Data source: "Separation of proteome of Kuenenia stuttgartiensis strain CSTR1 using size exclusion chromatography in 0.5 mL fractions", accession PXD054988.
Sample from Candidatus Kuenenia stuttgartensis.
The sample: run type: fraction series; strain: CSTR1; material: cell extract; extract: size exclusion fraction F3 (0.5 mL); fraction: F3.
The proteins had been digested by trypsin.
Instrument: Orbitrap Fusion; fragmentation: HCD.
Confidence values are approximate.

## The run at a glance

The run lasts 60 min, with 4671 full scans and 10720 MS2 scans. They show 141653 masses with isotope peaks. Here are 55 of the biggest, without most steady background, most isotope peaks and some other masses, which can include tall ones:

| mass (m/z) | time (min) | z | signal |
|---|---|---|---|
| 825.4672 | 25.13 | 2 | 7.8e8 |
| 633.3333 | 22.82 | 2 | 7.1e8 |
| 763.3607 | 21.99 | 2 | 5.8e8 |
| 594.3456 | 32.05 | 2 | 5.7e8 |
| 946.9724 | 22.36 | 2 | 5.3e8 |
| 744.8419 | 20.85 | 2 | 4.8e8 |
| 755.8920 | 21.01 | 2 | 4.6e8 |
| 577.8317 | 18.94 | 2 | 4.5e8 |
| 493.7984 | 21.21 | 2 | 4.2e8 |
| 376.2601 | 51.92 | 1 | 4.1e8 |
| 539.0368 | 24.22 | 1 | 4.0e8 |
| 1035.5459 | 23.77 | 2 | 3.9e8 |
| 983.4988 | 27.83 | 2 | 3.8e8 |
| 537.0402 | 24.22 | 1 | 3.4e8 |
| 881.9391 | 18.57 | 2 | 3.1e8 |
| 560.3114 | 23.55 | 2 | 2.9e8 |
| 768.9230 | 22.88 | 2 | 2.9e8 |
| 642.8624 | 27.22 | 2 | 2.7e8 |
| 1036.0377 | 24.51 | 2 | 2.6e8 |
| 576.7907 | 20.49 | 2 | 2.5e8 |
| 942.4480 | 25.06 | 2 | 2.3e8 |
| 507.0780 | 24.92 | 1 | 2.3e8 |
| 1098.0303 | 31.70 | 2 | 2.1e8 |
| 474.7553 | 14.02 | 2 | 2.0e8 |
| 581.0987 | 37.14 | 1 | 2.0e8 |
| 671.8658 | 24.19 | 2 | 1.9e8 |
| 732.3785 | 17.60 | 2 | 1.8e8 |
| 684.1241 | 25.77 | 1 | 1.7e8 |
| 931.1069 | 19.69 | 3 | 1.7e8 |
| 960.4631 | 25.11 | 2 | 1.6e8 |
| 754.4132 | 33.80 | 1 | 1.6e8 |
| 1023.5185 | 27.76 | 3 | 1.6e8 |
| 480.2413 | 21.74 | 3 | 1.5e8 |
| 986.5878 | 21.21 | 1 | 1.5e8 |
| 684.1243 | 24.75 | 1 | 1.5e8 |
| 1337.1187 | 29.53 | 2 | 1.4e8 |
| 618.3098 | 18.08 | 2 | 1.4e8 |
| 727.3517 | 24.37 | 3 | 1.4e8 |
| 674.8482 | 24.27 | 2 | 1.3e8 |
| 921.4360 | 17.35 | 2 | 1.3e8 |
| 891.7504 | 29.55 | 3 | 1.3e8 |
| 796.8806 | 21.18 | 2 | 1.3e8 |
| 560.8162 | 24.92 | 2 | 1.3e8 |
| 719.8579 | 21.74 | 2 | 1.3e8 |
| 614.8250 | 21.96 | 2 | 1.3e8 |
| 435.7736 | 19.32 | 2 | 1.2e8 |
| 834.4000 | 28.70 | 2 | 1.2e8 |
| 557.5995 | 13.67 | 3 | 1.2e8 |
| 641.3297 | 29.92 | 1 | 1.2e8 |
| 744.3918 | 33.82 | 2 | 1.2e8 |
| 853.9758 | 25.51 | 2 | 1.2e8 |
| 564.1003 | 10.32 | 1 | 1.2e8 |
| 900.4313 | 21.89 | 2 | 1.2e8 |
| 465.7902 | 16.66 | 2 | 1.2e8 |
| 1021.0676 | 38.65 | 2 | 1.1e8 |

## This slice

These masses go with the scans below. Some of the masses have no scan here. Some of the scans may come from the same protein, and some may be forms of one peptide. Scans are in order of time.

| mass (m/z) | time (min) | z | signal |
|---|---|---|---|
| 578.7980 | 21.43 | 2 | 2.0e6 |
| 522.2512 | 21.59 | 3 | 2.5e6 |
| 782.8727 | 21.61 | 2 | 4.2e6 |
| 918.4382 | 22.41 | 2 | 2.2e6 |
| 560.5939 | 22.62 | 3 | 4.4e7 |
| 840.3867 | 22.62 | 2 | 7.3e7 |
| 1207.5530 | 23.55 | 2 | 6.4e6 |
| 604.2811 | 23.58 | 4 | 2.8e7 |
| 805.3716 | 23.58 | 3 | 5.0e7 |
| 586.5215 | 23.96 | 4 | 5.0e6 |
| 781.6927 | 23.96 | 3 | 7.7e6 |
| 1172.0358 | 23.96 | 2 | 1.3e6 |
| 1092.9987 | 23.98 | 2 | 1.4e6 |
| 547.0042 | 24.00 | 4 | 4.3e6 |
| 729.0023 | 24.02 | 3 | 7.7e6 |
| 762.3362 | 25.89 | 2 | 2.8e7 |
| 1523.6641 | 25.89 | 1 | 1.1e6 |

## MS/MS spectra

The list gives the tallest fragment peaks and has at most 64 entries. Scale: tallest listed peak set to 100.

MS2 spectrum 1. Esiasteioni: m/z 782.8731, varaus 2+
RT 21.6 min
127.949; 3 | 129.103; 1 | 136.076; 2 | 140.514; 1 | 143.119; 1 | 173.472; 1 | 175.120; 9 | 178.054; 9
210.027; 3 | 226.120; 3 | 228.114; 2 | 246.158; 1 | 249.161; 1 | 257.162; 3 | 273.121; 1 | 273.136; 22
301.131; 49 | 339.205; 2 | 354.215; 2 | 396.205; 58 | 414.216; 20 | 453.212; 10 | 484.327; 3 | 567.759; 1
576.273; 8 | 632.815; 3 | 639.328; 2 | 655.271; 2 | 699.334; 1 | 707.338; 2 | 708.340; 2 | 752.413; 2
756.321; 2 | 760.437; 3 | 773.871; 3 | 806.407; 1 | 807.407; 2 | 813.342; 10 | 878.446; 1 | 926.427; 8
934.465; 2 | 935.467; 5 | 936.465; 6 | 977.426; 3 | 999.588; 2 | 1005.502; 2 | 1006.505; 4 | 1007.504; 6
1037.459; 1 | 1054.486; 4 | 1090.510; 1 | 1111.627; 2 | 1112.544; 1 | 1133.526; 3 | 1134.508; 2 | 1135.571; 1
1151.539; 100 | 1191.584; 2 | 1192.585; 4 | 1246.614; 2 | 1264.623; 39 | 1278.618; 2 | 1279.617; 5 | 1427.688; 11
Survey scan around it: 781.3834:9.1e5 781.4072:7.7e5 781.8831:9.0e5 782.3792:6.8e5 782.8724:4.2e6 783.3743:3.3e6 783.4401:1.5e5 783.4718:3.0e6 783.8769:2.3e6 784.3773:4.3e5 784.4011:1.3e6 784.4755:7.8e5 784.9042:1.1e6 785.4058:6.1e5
Match: HYLPQLGTSDYDR
Confidence in the match: confident, 99%
Could also be: none
Protein: S-layer protein (KsCSTR_09970, A0A6G7GLF5, Kuenenia stuttgartiensis)
Peak annotations:
127.949; 3 ? | 129.103; 1 ? | 136.076; 2 imm. Y | 140.514; 1 ? | 143.119; 1 ? | 173.472; 1 ? | 175.120; 9 y1 | 178.054; 9 ?
210.027; 3 ? | 226.120; 3 internal PQ | 228.114; 2 ? | 246.158; 1 ? | 249.161; 1 ? | 257.162; 3 ? | 273.121; 1 y2-17 | 273.136; 22 a2
301.131; 49 b2 | 339.205; 2 internal LPQ | 354.215; 2 ? | 396.205; 58 b3-18 | 414.216; 20 b3 | 453.212; 10 y3 | 484.327; 3 ? | 567.759; 1 y10-17^2
576.273; 8 y10^2 | 632.815; 3 y11^2 | 639.328; 2 b5 | 655.271; 2 y5 | 699.334; 1 ? | 707.338; 2 ? | 708.340; 2 ? | 752.413; 2 b6
756.321; 2 y6 | 760.437; 3 ? | 773.871; 3 p-18^2 | 806.407; 1 ? | 807.407; 2 ? | 813.342; 10 y7 | 878.446; 1 ? | 926.427; 8 y8
934.465; 2 ? | 935.467; 5 ? | 936.465; 6 ? | 977.426; 3 ? | 999.588; 2 ? | 1005.502; 2 ? | 1006.505; 4 ? | 1007.504; 6 ?
1037.459; 1 y9-17 | 1054.486; 4 y9 | 1090.510; 1 ? | 1111.627; 2 ? | 1112.544; 1 b10 | 1133.526; 3 y10-18 | 1134.508; 2 y10-17 | 1135.571; 1 ?
1151.539; 100 y10 | 1191.584; 2 ? | 1192.585; 4 ? | 1246.614; 2 y11-18 | 1264.623; 39 y11 | 1278.618; 2 ? | 1279.617; 5 ? | 1427.688; 11 y12

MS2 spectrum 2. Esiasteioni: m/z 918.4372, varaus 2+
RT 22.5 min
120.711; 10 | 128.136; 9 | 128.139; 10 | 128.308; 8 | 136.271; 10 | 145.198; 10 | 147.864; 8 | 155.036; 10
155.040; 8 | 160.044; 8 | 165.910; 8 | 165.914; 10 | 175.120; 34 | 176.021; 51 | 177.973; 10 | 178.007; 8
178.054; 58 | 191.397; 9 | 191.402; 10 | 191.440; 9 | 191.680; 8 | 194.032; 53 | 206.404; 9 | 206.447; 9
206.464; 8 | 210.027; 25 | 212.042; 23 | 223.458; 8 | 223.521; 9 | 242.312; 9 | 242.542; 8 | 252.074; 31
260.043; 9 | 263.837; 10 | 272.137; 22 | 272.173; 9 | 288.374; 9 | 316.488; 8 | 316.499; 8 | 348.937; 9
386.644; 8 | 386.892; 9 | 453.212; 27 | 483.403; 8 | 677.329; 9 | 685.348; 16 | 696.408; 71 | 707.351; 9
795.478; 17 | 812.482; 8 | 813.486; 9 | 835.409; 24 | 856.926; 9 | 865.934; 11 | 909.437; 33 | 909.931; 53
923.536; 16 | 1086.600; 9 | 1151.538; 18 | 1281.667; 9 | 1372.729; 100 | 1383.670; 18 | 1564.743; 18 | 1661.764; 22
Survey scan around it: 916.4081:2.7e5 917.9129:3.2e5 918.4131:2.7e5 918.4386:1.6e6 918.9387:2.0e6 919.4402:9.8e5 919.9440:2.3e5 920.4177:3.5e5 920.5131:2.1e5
Match: RDHYLPQLGTSDYDR
Confidence in the match: tentative, 45%
Could also be: none of these - tentative, 55%
Protein: S-layer protein (KsCSTR_09970, A0A6G7GLF5, Kuenenia stuttgartiensis), if the peptide is right
Peak annotations:
120.711; 10 ? | 128.136; 9 ? | 128.139; 10 ? | 128.308; 8 ? | 136.271; 10 ? | 145.198; 10 ? | 147.864; 8 ? | 155.036; 10 ?
155.040; 8 ? | 160.044; 8 ? | 165.910; 8 ? | 165.914; 10 ? | 175.120; 34 y1 | 176.021; 51 ? | 177.973; 10 ? | 178.007; 8 ?
178.054; 58 ? | 191.397; 9 ? | 191.402; 10 ? | 191.440; 9 ? | 191.680; 8 ? | 194.032; 53 ? | 206.404; 9 ? | 206.447; 9 ?
206.464; 8 ? | 210.027; 25 ? | 212.042; 23 ? | 223.458; 8 ? | 223.521; 9 ? | 242.312; 9 ? | 242.542; 8 ? | 252.074; 31 ?
260.043; 9 ? | 263.837; 10 ? | 272.137; 22 b2 | 272.173; 9 ? | 288.374; 9 ? | 316.488; 8 ? | 316.499; 8 ? | 348.937; 9 ?
386.644; 8 ? | 386.892; 9 ? | 453.212; 27 y3 | 483.403; 8 ? | 677.329; 9 ? | 685.348; 16 b5 | 696.408; 71 ? | 707.351; 9 ?
795.478; 17 ? | 812.482; 8 ? | 813.486; 9 ? | 835.409; 24 ? | 856.926; 9 ? | 865.934; 11 ? | 909.437; 33 p-18^2 | 909.931; 53 p-17^2
923.536; 16 ? | 1086.600; 9 ? | 1151.538; 18 y10 | 1281.667; 9 ? | 1372.729; 100 ? | 1383.670; 18 b12 | 1564.743; 18 y13 | 1661.764; 22 b14

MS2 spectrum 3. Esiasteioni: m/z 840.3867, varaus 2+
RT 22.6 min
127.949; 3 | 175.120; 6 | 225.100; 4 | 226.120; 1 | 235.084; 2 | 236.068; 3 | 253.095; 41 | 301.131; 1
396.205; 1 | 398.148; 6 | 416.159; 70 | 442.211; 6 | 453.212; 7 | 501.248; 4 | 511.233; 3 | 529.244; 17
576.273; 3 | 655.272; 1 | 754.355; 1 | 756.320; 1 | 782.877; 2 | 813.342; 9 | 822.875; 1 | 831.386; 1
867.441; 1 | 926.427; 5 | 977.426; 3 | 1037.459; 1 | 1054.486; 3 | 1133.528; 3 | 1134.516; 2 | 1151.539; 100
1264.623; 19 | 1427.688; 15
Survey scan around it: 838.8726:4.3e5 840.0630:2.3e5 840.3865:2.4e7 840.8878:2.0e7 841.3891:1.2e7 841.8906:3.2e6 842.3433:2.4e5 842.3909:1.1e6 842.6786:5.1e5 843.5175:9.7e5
Compared with scan 1, this peptide measures about 115.03 Da heavier. Shared peaks include that scan's y6, y7, y8, y9, y10, y10^2, y11 and y12. Shifted by that mass: scan 1's b2 to 416.159 (b3 here), b3 to 529.244 (b4 here), b5 to 754.355 (b6 here), b6 to 867.441 (b7 here).
Match: DHYLPQLGTSDYDR
Confidence in the match: confident, 99%
Could also be: none
Protein: S-layer protein (KsCSTR_09970, A0A6G7GLF5, Kuenenia stuttgartiensis)
Peak annotations:
127.949; 3 ? | 175.120; 6 y1 | 225.100; 4 a2 | 226.120; 1 internal PQ | 235.084; 2 b2-18 | 236.068; 3 ? | 253.095; 41 b2 | 301.131; 1 internal HY
396.205; 1 ? | 398.148; 6 b3-18 | 416.159; 70 b3 | 442.211; 6 ? | 453.212; 7 y3 | 501.248; 4 a4 | 511.233; 3 b4-18 | 529.244; 17 b4
576.273; 3 y10^2 | 655.272; 1 y5 | 754.355; 1 b6 | 756.320; 1 y6 | 782.877; 2 y13^2 | 813.342; 9 y7 | 822.875; 1 ? | 831.386; 1 p-18^2
867.441; 1 b7 | 926.427; 5 y8 | 977.426; 3 ? | 1037.459; 1 y9-17 | 1054.486; 3 y9 | 1133.528; 3 y10-18 | 1134.516; 2 y10-17 | 1151.539; 100 y10
1264.623; 19 y11 | 1427.688; 15 y12

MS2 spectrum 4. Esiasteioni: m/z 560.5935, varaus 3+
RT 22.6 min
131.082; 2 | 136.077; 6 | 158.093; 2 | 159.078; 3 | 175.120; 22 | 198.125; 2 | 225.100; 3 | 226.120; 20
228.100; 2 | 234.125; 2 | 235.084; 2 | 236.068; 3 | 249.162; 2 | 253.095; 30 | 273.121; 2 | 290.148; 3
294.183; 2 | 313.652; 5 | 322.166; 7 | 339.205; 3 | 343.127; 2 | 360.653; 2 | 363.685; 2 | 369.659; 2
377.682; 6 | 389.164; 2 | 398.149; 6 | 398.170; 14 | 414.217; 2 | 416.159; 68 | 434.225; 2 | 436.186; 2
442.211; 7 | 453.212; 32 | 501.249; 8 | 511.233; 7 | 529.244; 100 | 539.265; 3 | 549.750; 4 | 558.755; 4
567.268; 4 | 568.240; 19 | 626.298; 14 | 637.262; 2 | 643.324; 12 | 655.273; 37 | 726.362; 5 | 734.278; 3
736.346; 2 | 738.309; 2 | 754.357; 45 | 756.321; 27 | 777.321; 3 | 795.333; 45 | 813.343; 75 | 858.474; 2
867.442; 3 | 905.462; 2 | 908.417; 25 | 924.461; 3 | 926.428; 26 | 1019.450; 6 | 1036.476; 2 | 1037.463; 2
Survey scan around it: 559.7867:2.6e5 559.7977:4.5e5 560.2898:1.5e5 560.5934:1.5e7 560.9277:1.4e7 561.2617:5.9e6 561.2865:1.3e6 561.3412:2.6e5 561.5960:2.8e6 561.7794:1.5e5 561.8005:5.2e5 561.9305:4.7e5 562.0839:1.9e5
The same neutral mass as scan 3, at another charge and at about the same time. The peaks in common include that scan's b6, b7, y1, y3, y5, y6, y7 and y8.
Match: DHYLPQLGTSDYDR
Confidence in the match: confident, 99%
Could also be: none
Protein: S-layer protein (KsCSTR_09970, A0A6G7GLF5, Kuenenia stuttgartiensis)
Peak annotations:
131.082; 2 internal GT-28 | 136.077; 6 imm. Y | 158.093; 2 y1-17 | 159.078; 3 internal GT | 175.120; 22 y1 | 198.125; 2 internal PQ-28 | 225.100; 3 a2 | 226.120; 20 internal PQ
228.100; 2 ? | 234.125; 2 ? | 235.084; 2 b2-18 | 236.068; 3 ? | 249.162; 2 ? | 253.095; 30 b2 | 273.121; 2 y2-17 | 290.148; 3 y2
294.183; 2 ? | 313.652; 5 b5^2 | 322.166; 7 ? | 339.205; 3 internal LPQ | 343.127; 2 ? | 360.653; 2 ? | 363.685; 2 ? | 369.659; 2 y6-18^2
377.682; 6 b6^2 | 389.164; 2 ? | 398.149; 6 b3-18 | 398.170; 14 y7-18^2 | 414.217; 2 internal HYL | 416.159; 68 b3 | 434.225; 2 b7^2 | 436.186; 2 y3-17
442.211; 7 ? | 453.212; 32 y3 | 501.249; 8 a4 | 511.233; 7 b4-18 | 529.244; 100 b4 | 539.265; 3 ? | 549.750; 4 ? | 558.755; 4 ?
567.268; 4 y10-18^2 | 568.240; 19 y4 | 626.298; 14 b5 | 637.262; 2 y5-18 | 643.324; 12 ? | 655.273; 37 y5 | 726.362; 5 a6 | 734.278; 3 ?
736.346; 2 b6-18 | 738.309; 2 y6-18 | 754.357; 45 b6 | 756.321; 27 y6 | 777.321; 3 ? | 795.333; 45 y7-18 | 813.343; 75 y7 | 858.474; 2 ?
867.442; 3 b7 | 905.462; 2 ? | 908.417; 25 y8-18 | 924.461; 3 b8 | 926.428; 26 y8 | 1019.450; 6 ? | 1036.476; 2 y9-18 | 1037.463; 2 y9-17

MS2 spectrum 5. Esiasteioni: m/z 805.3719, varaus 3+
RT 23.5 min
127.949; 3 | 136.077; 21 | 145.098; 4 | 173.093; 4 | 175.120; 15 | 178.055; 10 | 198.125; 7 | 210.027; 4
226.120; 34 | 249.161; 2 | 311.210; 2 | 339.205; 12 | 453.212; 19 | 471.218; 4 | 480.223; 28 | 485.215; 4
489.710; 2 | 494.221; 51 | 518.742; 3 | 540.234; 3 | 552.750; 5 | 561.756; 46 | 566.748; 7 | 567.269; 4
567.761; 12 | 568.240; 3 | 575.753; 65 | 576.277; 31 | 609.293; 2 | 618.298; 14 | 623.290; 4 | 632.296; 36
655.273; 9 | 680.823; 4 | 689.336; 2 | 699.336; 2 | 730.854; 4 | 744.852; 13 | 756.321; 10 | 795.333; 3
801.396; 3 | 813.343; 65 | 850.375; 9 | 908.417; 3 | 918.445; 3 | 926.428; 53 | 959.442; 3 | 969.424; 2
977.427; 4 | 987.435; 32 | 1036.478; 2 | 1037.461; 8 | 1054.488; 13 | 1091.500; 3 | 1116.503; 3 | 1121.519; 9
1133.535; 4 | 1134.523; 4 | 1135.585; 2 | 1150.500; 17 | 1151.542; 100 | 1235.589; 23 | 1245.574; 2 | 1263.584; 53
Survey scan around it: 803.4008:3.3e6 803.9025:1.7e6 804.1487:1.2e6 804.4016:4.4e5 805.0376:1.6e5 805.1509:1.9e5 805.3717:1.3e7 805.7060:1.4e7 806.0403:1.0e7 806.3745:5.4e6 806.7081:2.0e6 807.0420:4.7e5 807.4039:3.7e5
Compared with scan 3, this peptide measures about 734.34 Da heavier. The peaks in common include that scan's y3, y5, y6, y7, y8, y9, y10 and y10^2. Moved by the same mass: that scan's b2 to 987.435 (b9 here), b3 to 1150.500 (b10 here), b4 to 1263.584 (b11 here).
Match: ATGSFDRDHYLPQLGTSDYDR
Confidence in the match: confident, 99%
Could also be: none
Protein: S-layer protein (KsCSTR_09970, A0A6G7GLF5, Kuenenia stuttgartiensis)
Peak annotations:
127.949; 3 ? | 136.077; 21 imm. Y | 145.098; 4 a2 | 173.093; 4 b2 | 175.120; 15 y1 | 178.055; 10 ? | 198.125; 7 internal PQ-28 | 210.027; 4 ?
226.120; 34 internal PQ | 249.161; 2 ? | 311.210; 2 ? | 339.205; 12 internal LPQ | 453.212; 19 y3 | 471.218; 4 ? | 480.223; 28 ? | 485.215; 4 b9-18^2
489.710; 2 ? | 494.221; 51 b9^2 | 518.742; 3 y9-18^2 | 540.234; 3 ? | 552.750; 5 ? | 561.756; 46 ? | 566.748; 7 b10-18^2 | 567.269; 4 y10-18^2
567.761; 12 y10-17^2 | 568.240; 3 y4 | 575.753; 65 b10^2 | 576.277; 31 y10^2 | 609.293; 2 ? | 618.298; 14 ? | 623.290; 4 b11-18^2 | 632.296; 36 b11^2
655.273; 9 y5 | 680.823; 4 b12^2 | 689.336; 2 ? | 699.336; 2 ? | 730.854; 4 ? | 744.852; 13 b13^2 | 756.321; 10 y6 | 795.333; 3 y7-18
801.396; 3 b14^2 | 813.343; 65 y7 | 850.375; 9 b8 | 908.417; 3 y8-18 | 918.445; 3 y15^2 | 926.428; 53 y8 | 959.442; 3 a9 | 969.424; 2 b9-18
977.427; 4 ? | 987.435; 32 b9 | 1036.478; 2 y9-18 | 1037.461; 8 y9-17 | 1054.488; 13 y9 | 1091.500; 3 ? | 1116.503; 3 ? | 1121.519; 9 y19^2
1133.535; 4 y10-18 | 1134.523; 4 y10-17 | 1135.585; 2 ? | 1150.500; 17 b10 | 1151.542; 100 y10 | 1235.589; 23 a11 | 1245.574; 2 b11-18 | 1263.584; 53 b11

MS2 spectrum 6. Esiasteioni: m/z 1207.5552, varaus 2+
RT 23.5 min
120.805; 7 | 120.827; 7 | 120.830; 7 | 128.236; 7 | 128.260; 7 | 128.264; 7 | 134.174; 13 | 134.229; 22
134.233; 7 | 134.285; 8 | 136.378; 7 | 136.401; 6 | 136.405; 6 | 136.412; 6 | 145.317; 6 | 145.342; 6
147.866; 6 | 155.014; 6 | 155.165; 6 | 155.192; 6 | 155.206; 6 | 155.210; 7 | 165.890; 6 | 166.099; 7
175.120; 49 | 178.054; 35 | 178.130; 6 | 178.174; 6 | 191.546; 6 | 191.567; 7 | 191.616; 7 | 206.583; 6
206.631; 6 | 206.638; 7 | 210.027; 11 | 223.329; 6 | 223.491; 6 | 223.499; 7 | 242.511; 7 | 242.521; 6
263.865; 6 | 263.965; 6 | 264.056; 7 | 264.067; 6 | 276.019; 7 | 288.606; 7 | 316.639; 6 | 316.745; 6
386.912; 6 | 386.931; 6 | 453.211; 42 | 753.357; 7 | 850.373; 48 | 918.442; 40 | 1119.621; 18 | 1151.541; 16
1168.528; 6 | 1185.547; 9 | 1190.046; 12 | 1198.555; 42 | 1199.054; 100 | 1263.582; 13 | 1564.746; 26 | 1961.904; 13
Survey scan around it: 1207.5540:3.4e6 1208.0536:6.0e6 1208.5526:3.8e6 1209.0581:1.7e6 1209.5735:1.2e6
The same neutral mass as scan 5, at another charge and at about the same time. The peaks in common include scan 5's b8, b11, y1, y3, y10 and y15^2.
Match: ATGSFDRDHYLPQLGTSDYDR
Confidence in the match: leaning, 80%
Could also be: none of these - doubtful, 20%
Protein: S-layer protein (KsCSTR_09970, A0A6G7GLF5, Kuenenia stuttgartiensis), if the peptide is right
Peak annotations:
120.805; 7 ? | 120.827; 7 ? | 120.830; 7 ? | 128.236; 7 ? | 128.260; 7 ? | 128.264; 7 ? | 134.174; 13 ? | 134.229; 22 ?
134.233; 7 ? | 134.285; 8 ? | 136.378; 7 ? | 136.401; 6 ? | 136.405; 6 ? | 136.412; 6 ? | 145.317; 6 ? | 145.342; 6 ?
147.866; 6 ? | 155.014; 6 ? | 155.165; 6 ? | 155.192; 6 ? | 155.206; 6 ? | 155.210; 7 ? | 165.890; 6 ? | 166.099; 7 ?
175.120; 49 y1 | 178.054; 35 ? | 178.130; 6 ? | 178.174; 6 ? | 191.546; 6 ? | 191.567; 7 ? | 191.616; 7 ? | 206.583; 6 ?
206.631; 6 ? | 206.638; 7 ? | 210.027; 11 ? | 223.329; 6 ? | 223.491; 6 ? | 223.499; 7 ? | 242.511; 7 ? | 242.521; 6 ?
263.865; 6 ? | 263.965; 6 ? | 264.056; 7 ? | 264.067; 6 ? | 276.019; 7 ? | 288.606; 7 ? | 316.639; 6 ? | 316.745; 6 ?
386.912; 6 ? | 386.931; 6 ? | 453.211; 42 y3 | 753.357; 7 ? | 850.373; 48 b8 | 918.442; 40 y15^2 | 1119.621; 18 ? | 1151.541; 16 y10
1168.528; 6 ? | 1185.547; 9 ? | 1190.046; 12 ? | 1198.555; 42 p-18^2 | 1199.054; 100 p-17^2 | 1263.582; 13 b11 | 1564.746; 26 y13 | 1961.904; 13 b18

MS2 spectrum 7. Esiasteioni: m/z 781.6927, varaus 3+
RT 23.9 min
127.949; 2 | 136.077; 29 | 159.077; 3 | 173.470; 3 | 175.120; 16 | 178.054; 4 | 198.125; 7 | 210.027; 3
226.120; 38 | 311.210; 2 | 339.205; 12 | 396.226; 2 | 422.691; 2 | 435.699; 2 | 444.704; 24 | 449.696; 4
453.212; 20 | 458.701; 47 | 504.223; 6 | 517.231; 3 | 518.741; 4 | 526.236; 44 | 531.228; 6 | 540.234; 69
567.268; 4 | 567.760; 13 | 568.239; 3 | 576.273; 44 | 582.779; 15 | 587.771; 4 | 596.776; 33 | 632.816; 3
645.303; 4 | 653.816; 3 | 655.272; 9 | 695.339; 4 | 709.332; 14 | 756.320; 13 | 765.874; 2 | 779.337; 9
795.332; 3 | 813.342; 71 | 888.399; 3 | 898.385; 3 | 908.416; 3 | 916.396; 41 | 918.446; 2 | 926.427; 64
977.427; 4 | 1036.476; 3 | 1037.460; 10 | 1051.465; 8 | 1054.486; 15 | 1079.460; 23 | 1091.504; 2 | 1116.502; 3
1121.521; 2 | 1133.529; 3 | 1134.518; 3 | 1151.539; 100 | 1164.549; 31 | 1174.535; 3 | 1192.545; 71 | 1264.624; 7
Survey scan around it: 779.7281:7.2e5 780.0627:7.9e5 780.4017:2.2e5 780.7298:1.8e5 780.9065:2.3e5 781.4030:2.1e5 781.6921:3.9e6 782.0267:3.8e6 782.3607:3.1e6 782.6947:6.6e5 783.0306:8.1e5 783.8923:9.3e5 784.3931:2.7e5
Compared with scan 5, this peptide measures about 71.04 Da lighter. Recurring here: that scan's y6, y7, y8, y9, y10, y10^2, y15^2 and y19^2. Moved by the same mass, divided by the ion's charge: scan 5's b8 to 779.337 (b7 here), b9 to 916.396 (b8 here), b9^2 to 458.701 (b8^2 here), b10 to 1079.460 (b9 here), b10^2 to 540.234 (b9^2 here).
Match: TGSFDRDHYLPQLGTSDYDR
Confidence in the match: confident, 99%
Could also be: none
Protein: S-layer protein (KsCSTR_09970, A0A6G7GLF5, Kuenenia stuttgartiensis)
Peak annotations:
127.949; 2 ? | 136.077; 29 imm. Y | 159.077; 3 b2 | 173.470; 3 ? | 175.120; 16 y1 | 178.054; 4 ? | 198.125; 7 internal PQ-28 | 210.027; 3 ?
226.120; 38 internal PQ | 311.210; 2 ? | 339.205; 12 internal LPQ | 396.226; 2 internal PQLG | 422.691; 2 ? | 435.699; 2 ? | 444.704; 24 ? | 449.696; 4 b8-18^2
453.212; 20 y3 | 458.701; 47 b8^2 | 504.223; 6 ? | 517.231; 3 ? | 518.741; 4 y9-18^2 | 526.236; 44 ? | 531.228; 6 b9-18^2 | 540.234; 69 b9^2
567.268; 4 y10-18^2 | 567.760; 13 y10-17^2 | 568.239; 3 y4 | 576.273; 44 y10^2 | 582.779; 15 ? | 587.771; 4 b10-18^2 | 596.776; 33 b10^2 | 632.816; 3 y11^2
645.303; 4 b11^2 | 653.816; 3 ? | 655.272; 9 y5 | 695.339; 4 ? | 709.332; 14 b12^2 | 756.320; 13 y6 | 765.874; 2 b13^2 | 779.337; 9 b7
795.332; 3 y7-18 | 813.342; 71 y7 | 888.399; 3 a8 | 898.385; 3 b8-18 | 908.416; 3 y8-18 | 916.396; 41 b8 | 918.446; 2 y15^2 | 926.427; 64 y8
977.427; 4 ? | 1036.476; 3 y9-18 | 1037.460; 10 y9-17 | 1051.465; 8 a9 | 1054.486; 15 y9 | 1079.460; 23 b9 | 1091.504; 2 ? | 1116.502; 3 ?
1121.521; 2 y19^2 | 1133.529; 3 y10-18 | 1134.518; 3 y10-17 | 1151.539; 100 y10 | 1164.549; 31 a10 | 1174.535; 3 b10-18 | 1192.545; 71 b10 | 1264.624; 7 y11

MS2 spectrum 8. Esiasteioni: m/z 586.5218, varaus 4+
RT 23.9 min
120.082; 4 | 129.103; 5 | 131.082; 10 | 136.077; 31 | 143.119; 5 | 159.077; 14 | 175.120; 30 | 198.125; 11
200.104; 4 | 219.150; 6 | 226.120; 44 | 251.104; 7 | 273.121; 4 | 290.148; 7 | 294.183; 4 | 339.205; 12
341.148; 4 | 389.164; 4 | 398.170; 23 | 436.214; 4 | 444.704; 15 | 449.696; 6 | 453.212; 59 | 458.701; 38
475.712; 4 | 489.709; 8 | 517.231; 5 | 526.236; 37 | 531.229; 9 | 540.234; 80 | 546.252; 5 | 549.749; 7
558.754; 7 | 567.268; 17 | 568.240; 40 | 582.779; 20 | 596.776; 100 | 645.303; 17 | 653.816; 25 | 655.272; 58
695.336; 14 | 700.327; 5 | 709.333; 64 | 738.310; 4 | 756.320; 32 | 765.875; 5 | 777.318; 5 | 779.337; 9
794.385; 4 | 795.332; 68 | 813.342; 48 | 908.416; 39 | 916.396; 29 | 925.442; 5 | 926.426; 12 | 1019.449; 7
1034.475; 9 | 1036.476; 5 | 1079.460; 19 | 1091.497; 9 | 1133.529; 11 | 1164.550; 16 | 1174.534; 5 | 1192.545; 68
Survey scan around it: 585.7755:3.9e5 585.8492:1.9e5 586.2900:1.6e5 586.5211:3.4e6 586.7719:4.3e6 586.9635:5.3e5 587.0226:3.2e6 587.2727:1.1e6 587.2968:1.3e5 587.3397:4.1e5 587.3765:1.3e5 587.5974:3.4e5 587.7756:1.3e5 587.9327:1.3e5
The same neutral mass as scan 7, at another charge and at about the same time. The peaks in common include scan 7's b13^2, y1, y3, y4, y5, y6, y7 and y8.
Match: TGSFDRDHYLPQLGTSDYDR
Confidence in the match: confident, 99%
Could also be: none
Protein: S-layer protein (KsCSTR_09970, A0A6G7GLF5, Kuenenia stuttgartiensis)
Peak annotations:
120.082; 4 imm. F | 129.103; 5 ? | 131.082; 10 a2 | 136.077; 31 imm. Y | 143.119; 5 ? | 159.077; 14 b2 | 175.120; 30 y1 | 198.125; 11 internal PQ-28
200.104; 4 ? | 219.150; 6 ? | 226.120; 44 internal PQ | 251.104; 7 ? | 273.121; 4 y2-17 | 290.148; 7 y2 | 294.183; 4 ? | 339.205; 12 internal LPQ
341.148; 4 ? | 389.164; 4 ? | 398.170; 23 y7-18^2 | 436.214; 4 ? | 444.704; 15 ? | 449.696; 6 b8-18^2 | 453.212; 59 y3 | 458.701; 38 b8^2
475.712; 4 ? | 489.709; 8 ? | 517.231; 5 ? | 526.236; 37 ? | 531.229; 9 b9-18^2 | 540.234; 80 b9^2 | 546.252; 5 ? | 549.749; 7 ?
558.754; 7 ? | 567.268; 17 y10-18^2 | 568.240; 40 y4 | 582.779; 20 ? | 596.776; 100 b10^2 | 645.303; 17 b11^2 | 653.816; 25 ? | 655.272; 58 y5
695.336; 14 ? | 700.327; 5 b12-18^2 | 709.333; 64 b12^2 | 738.310; 4 y6-18 | 756.320; 32 y6 | 765.875; 5 b13^2 | 777.318; 5 ? | 779.337; 9 b7
794.385; 4 b14^2 | 795.332; 68 y7-18 | 813.342; 48 y7 | 908.416; 39 y8-18 | 916.396; 29 b8 | 925.442; 5 ? | 926.426; 12 y8 | 1019.449; 7 ?
1034.475; 9 ? | 1036.476; 5 y9-18 | 1079.460; 19 b9 | 1091.497; 9 ? | 1133.529; 11 y10-18 | 1164.550; 16 a10 | 1174.534; 5 b10-18 | 1192.545; 68 b10

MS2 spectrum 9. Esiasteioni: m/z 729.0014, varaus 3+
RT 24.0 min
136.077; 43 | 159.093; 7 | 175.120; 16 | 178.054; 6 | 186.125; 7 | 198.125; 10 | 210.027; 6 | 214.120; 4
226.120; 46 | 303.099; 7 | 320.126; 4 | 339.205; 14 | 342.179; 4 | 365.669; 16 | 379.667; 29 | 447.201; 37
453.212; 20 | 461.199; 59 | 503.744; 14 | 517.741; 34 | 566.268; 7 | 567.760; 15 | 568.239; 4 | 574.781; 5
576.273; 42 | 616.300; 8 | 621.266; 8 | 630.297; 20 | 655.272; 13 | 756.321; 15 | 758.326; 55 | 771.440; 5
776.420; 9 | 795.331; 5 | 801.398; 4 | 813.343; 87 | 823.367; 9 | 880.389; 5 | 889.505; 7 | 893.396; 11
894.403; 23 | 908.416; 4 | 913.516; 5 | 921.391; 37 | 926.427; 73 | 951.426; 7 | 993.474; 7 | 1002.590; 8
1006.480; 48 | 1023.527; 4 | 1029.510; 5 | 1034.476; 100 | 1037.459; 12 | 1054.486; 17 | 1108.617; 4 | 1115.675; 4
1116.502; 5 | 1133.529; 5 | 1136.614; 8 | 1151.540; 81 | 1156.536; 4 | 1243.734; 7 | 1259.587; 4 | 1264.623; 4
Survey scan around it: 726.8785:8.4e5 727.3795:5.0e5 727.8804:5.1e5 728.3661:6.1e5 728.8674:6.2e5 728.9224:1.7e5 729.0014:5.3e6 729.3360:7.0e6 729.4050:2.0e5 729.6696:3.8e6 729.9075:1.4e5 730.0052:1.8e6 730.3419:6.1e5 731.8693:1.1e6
Relative to scan 7, this peptide measures about 158.07 Da lighter. Recurring here: scan 7's y5, y6, y7, y8, y9, y10, y10^2 and y11. Shifted by that mass, divided by the ion's charge: that scan's b7 to 621.266 (b5 here), b8 to 758.326 (b6 here), b8^2 to 379.667 (b6^2 here), b9 to 921.391 (b7 here), b9^2 to 461.199 (b7^2 here).
Match: SFDRDHYLPQLGTSDYDR
Confidence in the match: confident, 99%
Could also be: none
Protein: S-layer protein (KsCSTR_09970, A0A6G7GLF5, Kuenenia stuttgartiensis)
Peak annotations:
136.077; 43 imm. Y | 159.093; 7 ? | 175.120; 16 y1 | 178.054; 6 ? | 186.125; 7 ? | 198.125; 10 internal PQ-28 | 210.027; 6 ? | 214.120; 4 ?
226.120; 46 internal PQ | 303.099; 7 ? | 320.126; 4 ? | 339.205; 14 internal LPQ | 342.179; 4 ? | 365.669; 16 ? | 379.667; 29 b6^2 | 447.201; 37 ?
453.212; 20 y3 | 461.199; 59 b7^2 | 503.744; 14 ? | 517.741; 34 b8^2 | 566.268; 7 b9^2 | 567.760; 15 y10-17^2 | 568.239; 4 y4 | 574.781; 5 ?
576.273; 42 y10^2 | 616.300; 8 ? | 621.266; 8 b5 | 630.297; 20 b10^2 | 655.272; 13 y5 | 756.321; 15 y6 | 758.326; 55 b6 | 771.440; 5 ?
776.420; 9 ? | 795.331; 5 y7-18 | 801.398; 4 ? | 813.343; 87 y7 | 823.367; 9 ? | 880.389; 5 ? | 889.505; 7 ? | 893.396; 11 a7
894.403; 23 ? | 908.416; 4 y8-18 | 913.516; 5 ? | 921.391; 37 b7 | 926.427; 73 y8 | 951.426; 7 ? | 993.474; 7 ? | 1002.590; 8 ?
1006.480; 48 a8 | 1023.527; 4 ? | 1029.510; 5 ? | 1034.476; 100 b8 | 1037.459; 12 y9-17 | 1054.486; 17 y9 | 1108.617; 4 ? | 1115.675; 4 ?
1116.502; 5 ? | 1133.529; 5 y10-18 | 1136.614; 8 ? | 1151.540; 81 y10 | 1156.536; 4 ? | 1243.734; 7 ? | 1259.587; 4 b10 | 1264.623; 4 y11

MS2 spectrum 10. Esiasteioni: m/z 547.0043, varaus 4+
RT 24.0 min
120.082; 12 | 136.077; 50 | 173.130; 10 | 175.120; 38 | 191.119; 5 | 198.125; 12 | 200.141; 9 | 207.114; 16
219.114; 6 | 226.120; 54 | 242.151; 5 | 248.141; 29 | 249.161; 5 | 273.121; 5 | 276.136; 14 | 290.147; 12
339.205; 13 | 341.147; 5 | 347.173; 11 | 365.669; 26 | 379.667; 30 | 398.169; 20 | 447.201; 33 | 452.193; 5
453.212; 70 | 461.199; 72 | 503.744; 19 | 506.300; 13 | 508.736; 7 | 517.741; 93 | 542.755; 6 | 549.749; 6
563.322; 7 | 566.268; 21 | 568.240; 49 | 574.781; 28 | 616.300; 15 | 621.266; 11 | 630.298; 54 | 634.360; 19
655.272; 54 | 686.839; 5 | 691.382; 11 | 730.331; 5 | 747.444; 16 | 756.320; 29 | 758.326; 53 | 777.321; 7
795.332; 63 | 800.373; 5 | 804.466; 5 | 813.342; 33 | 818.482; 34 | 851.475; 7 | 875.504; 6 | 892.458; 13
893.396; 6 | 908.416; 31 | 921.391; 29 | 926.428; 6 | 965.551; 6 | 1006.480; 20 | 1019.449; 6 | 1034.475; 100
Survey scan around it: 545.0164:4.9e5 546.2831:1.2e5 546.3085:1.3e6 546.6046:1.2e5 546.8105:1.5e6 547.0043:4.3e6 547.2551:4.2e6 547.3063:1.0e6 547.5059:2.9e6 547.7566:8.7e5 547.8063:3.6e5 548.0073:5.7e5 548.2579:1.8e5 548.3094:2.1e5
The same neutral mass as scan 9, at another charge and at about the same time. Recurring here: that scan's b10^2, y1, y3, y4, y5, y6, y7 and y8.
Match: SFDRDHYLPQLGTSDYDR
Confidence in the match: confident, 99%
Could also be: none
Protein: S-layer protein (KsCSTR_09970, A0A6G7GLF5, Kuenenia stuttgartiensis)
Peak annotations:
120.082; 12 imm. F | 136.077; 50 imm. Y | 173.130; 10 ? | 175.120; 38 y1 | 191.119; 5 ? | 198.125; 12 internal PQ-28 | 200.141; 9 ? | 207.114; 16 a2
219.114; 6 ? | 226.120; 54 internal PQ | 242.151; 5 internal QL | 248.141; 29 ? | 249.161; 5 ? | 273.121; 5 y2-17 | 276.136; 14 ? | 290.147; 12 y2
339.205; 13 internal LPQ | 341.147; 5 ? | 347.173; 11 ? | 365.669; 26 ? | 379.667; 30 b6^2 | 398.169; 20 y7-18^2 | 447.201; 33 ? | 452.193; 5 b7-18^2
453.212; 70 y3 | 461.199; 72 b7^2 | 503.744; 19 ? | 506.300; 13 ? | 508.736; 7 b8-18^2 | 517.741; 93 b8^2 | 542.755; 6 p-17^4 | 549.749; 6 ?
563.322; 7 ? | 566.268; 21 b9^2 | 568.240; 49 y4 | 574.781; 28 ? | 616.300; 15 ? | 621.266; 11 b5 | 630.298; 54 b10^2 | 634.360; 19 ?
655.272; 54 y5 | 686.839; 5 b11^2 | 691.382; 11 ? | 730.331; 5 a6 | 747.444; 16 ? | 756.320; 29 y6 | 758.326; 53 b6 | 777.321; 7 ?
795.332; 63 y7-18 | 800.373; 5 ? | 804.466; 5 ? | 813.342; 33 y7 | 818.482; 34 ? | 851.475; 7 ? | 875.504; 6 ? | 892.458; 13 ?
893.396; 6 a7 | 908.416; 31 y8-18 | 921.391; 29 b7 | 926.428; 6 y8 | 965.551; 6 ? | 1006.480; 20 a8 | 1019.449; 6 ? | 1034.475; 100 b8

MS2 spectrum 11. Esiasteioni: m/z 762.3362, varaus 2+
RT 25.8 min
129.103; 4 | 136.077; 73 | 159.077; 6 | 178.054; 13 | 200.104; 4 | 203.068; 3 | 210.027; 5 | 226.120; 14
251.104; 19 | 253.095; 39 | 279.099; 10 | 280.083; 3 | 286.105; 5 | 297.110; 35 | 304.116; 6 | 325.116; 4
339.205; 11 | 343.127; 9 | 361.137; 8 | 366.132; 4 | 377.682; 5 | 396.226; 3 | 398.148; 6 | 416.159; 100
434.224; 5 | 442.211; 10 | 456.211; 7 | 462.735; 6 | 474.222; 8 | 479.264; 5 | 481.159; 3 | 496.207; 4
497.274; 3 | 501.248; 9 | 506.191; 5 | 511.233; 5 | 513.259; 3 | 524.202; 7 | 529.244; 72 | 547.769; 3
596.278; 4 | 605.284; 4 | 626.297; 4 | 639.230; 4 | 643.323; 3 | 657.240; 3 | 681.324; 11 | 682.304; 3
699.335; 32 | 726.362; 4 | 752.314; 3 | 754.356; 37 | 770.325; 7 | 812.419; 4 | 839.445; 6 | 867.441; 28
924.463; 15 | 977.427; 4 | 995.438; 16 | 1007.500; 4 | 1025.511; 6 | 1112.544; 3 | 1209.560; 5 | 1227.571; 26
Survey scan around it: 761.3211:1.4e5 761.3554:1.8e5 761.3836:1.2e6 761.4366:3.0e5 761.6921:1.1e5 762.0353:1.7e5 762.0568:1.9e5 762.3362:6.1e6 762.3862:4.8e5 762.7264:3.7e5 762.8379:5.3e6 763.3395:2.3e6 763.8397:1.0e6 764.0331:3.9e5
Compared with scan 4, this peptide measures about 156.10 Da lighter. Recurring here: that scan's b3, b4, b5, b6, b6^2, b7, b7^2 and b8. Moved by the same mass: scan 4's y3 to 297.110 (y2 here), y7 to 657.240 (y6 here), y8 to 770.325 (y7 here).
Match: DHYLPQLGTSDYD
Confidence in the match: confident, 99%
Could also be: none
Protein: S-layer protein (KsCSTR_09970, A0A6G7GLF5, Kuenenia stuttgartiensis)
Peak annotations:
129.103; 4 ? | 136.077; 73 imm. Y | 159.077; 6 internal GT | 178.054; 13 ? | 200.104; 4 ? | 203.068; 3 internal SD | 210.027; 5 ? | 226.120; 14 internal PQ
251.104; 19 ? | 253.095; 39 b2 | 279.099; 10 y2-18 | 280.083; 3 ? | 286.105; 5 internal TSD-18 | 297.110; 35 y2 | 304.116; 6 internal TSD | 325.116; 4 ?
339.205; 11 internal LPQ | 343.127; 9 ? | 361.137; 8 internal GTSD | 366.132; 4 internal SDY | 377.682; 5 b6^2 | 396.226; 3 internal PQLG | 398.148; 6 b3-18 | 416.159; 100 b3
434.224; 5 b7^2 | 442.211; 10 ? | 456.211; 7 ? | 462.735; 6 b8^2 | 474.222; 8 ? | 479.264; 5 ? | 481.159; 3 y4-18 | 496.207; 4 ?
497.274; 3 internal PQLGT | 501.248; 9 a4 | 506.191; 5 ? | 511.233; 5 b4-18 | 513.259; 3 b9^2 | 524.202; 7 ? | 529.244; 72 b4 | 547.769; 3 b10-18^2
596.278; 4 ? | 605.284; 4 b11-18^2 | 626.297; 4 b5 | 639.230; 4 y6-18 | 643.323; 3 ? | 657.240; 3 y6 | 681.324; 11 ? | 682.304; 3 ?
699.335; 32 ? | 726.362; 4 a6 | 752.314; 3 y7-18 | 754.356; 37 b6 | 770.325; 7 y7 | 812.419; 4 ? | 839.445; 6 a7 | 867.441; 28 b7
924.463; 15 b8 | 977.427; 4 y9-18 | 995.438; 16 y9 | 1007.500; 4 b9-18 | 1025.511; 6 b9 | 1112.544; 3 b10 | 1209.560; 5 b11-18 | 1227.571; 26 b11

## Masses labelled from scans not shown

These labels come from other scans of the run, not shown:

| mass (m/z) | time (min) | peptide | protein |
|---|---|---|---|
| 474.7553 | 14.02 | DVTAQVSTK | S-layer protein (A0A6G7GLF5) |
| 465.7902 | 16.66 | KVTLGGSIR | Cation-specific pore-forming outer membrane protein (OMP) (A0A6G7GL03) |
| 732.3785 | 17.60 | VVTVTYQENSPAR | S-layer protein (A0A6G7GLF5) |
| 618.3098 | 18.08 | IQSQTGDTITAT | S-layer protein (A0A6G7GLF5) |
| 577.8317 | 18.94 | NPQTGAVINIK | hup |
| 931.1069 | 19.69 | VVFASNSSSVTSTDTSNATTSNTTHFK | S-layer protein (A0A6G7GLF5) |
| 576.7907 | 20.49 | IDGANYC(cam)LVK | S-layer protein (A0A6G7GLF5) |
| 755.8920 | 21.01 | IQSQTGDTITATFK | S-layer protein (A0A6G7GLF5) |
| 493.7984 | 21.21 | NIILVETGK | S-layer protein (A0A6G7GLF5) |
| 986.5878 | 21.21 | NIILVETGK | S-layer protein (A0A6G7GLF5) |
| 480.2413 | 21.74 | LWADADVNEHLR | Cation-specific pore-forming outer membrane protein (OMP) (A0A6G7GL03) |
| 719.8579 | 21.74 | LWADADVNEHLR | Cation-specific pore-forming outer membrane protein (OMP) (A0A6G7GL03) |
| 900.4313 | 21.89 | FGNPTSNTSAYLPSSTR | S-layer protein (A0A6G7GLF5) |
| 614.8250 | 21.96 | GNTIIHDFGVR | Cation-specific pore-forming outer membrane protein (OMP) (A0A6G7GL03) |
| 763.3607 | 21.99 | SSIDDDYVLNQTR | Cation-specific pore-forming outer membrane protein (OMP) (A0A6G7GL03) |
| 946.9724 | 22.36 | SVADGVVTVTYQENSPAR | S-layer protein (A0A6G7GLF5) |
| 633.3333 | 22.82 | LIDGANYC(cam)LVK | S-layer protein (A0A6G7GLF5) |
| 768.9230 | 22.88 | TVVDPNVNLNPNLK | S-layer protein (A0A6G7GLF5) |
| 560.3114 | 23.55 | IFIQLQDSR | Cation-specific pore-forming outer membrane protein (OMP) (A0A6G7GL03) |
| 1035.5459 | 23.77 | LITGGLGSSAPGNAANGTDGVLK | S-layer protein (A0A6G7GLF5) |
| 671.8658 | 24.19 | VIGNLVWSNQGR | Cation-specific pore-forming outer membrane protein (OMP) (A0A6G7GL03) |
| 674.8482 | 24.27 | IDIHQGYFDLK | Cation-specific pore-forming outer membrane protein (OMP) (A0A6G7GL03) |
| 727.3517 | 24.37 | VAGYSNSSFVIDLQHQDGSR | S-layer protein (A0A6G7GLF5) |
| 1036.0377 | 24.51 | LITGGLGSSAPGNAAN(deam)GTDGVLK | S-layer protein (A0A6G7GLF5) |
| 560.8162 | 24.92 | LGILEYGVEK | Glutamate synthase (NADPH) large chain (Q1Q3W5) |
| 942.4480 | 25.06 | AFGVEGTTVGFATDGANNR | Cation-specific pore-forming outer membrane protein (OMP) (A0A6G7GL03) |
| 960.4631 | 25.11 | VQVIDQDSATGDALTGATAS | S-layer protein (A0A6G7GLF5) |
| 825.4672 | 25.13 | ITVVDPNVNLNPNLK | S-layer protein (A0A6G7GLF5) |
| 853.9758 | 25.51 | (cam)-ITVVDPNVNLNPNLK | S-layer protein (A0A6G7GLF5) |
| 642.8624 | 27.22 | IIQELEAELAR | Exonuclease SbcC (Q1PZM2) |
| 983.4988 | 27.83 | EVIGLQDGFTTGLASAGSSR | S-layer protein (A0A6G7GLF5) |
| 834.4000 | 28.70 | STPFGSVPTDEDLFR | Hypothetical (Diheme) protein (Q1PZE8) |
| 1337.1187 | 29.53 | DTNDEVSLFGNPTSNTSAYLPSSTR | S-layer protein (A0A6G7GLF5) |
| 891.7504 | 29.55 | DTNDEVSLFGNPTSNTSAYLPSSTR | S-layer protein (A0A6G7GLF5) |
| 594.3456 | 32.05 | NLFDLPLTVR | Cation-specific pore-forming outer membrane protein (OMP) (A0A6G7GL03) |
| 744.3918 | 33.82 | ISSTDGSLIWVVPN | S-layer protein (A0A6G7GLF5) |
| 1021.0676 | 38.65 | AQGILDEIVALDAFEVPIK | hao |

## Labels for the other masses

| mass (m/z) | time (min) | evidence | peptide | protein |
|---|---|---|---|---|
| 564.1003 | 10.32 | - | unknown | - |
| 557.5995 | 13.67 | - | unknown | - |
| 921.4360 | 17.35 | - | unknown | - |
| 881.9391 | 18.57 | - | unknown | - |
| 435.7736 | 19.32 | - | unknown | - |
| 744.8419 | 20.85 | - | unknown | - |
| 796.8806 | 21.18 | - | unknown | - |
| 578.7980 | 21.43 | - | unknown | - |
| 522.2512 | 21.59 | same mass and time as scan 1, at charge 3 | HYLPQLGTSDYDR | S-layer protein (A0A6G7GLF5) |
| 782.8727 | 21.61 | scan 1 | HYLPQLGTSDYDR | S-layer protein (A0A6G7GLF5) |
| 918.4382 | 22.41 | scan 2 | RDHYLPQLGTSDYDR (only a guess) | S-layer protein (A0A6G7GLF5), if the peptide is right |
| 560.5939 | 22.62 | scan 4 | DHYLPQLGTSDYDR | S-layer protein (A0A6G7GLF5) |
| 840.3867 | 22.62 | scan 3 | DHYLPQLGTSDYDR | S-layer protein (A0A6G7GLF5) |
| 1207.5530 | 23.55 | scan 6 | ATGSFDRDHYLPQLGTSDYDR (uncertain) | S-layer protein (A0A6G7GLF5), if the peptide is right |
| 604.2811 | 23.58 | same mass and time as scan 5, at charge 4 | ATGSFDRDHYLPQLGTSDYDR | S-layer protein (A0A6G7GLF5) |
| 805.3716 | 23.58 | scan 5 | ATGSFDRDHYLPQLGTSDYDR | S-layer protein (A0A6G7GLF5) |
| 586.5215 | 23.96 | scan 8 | TGSFDRDHYLPQLGTSDYDR | S-layer protein (A0A6G7GLF5) |
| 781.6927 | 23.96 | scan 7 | TGSFDRDHYLPQLGTSDYDR | S-layer protein (A0A6G7GLF5) |
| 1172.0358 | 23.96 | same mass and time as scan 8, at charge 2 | TGSFDRDHYLPQLGTSDYDR | S-layer protein (A0A6G7GLF5) |
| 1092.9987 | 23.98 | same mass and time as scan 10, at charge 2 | SFDRDHYLPQLGTSDYDR | S-layer protein (A0A6G7GLF5) |
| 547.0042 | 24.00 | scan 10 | SFDRDHYLPQLGTSDYDR | S-layer protein (A0A6G7GLF5) |
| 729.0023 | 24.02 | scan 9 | SFDRDHYLPQLGTSDYDR | S-layer protein (A0A6G7GLF5) |
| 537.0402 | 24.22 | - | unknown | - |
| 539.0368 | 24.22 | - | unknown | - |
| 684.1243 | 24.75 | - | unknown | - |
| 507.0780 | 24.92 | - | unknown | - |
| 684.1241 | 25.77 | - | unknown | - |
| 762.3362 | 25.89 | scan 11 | DHYLPQLGTSDYD | S-layer protein (A0A6G7GLF5) |
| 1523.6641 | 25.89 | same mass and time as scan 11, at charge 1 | DHYLPQLGTSDYD | S-layer protein (A0A6G7GLF5) |
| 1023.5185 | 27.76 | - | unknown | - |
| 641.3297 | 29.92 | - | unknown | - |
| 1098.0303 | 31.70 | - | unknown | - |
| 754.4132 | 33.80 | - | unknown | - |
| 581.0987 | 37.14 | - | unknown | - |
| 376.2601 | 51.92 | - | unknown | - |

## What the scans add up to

- Scans 1, 3, 4, 5, 7, 8, 9, 10 and 11: 6 peptides of S-layer protein (KsCSTR_09970, A0A6G7GLF5, Kuenenia stuttgartiensis). These scans cover residues 36-56 of its 1563 residues. Scans 2 and 6 may belong here too.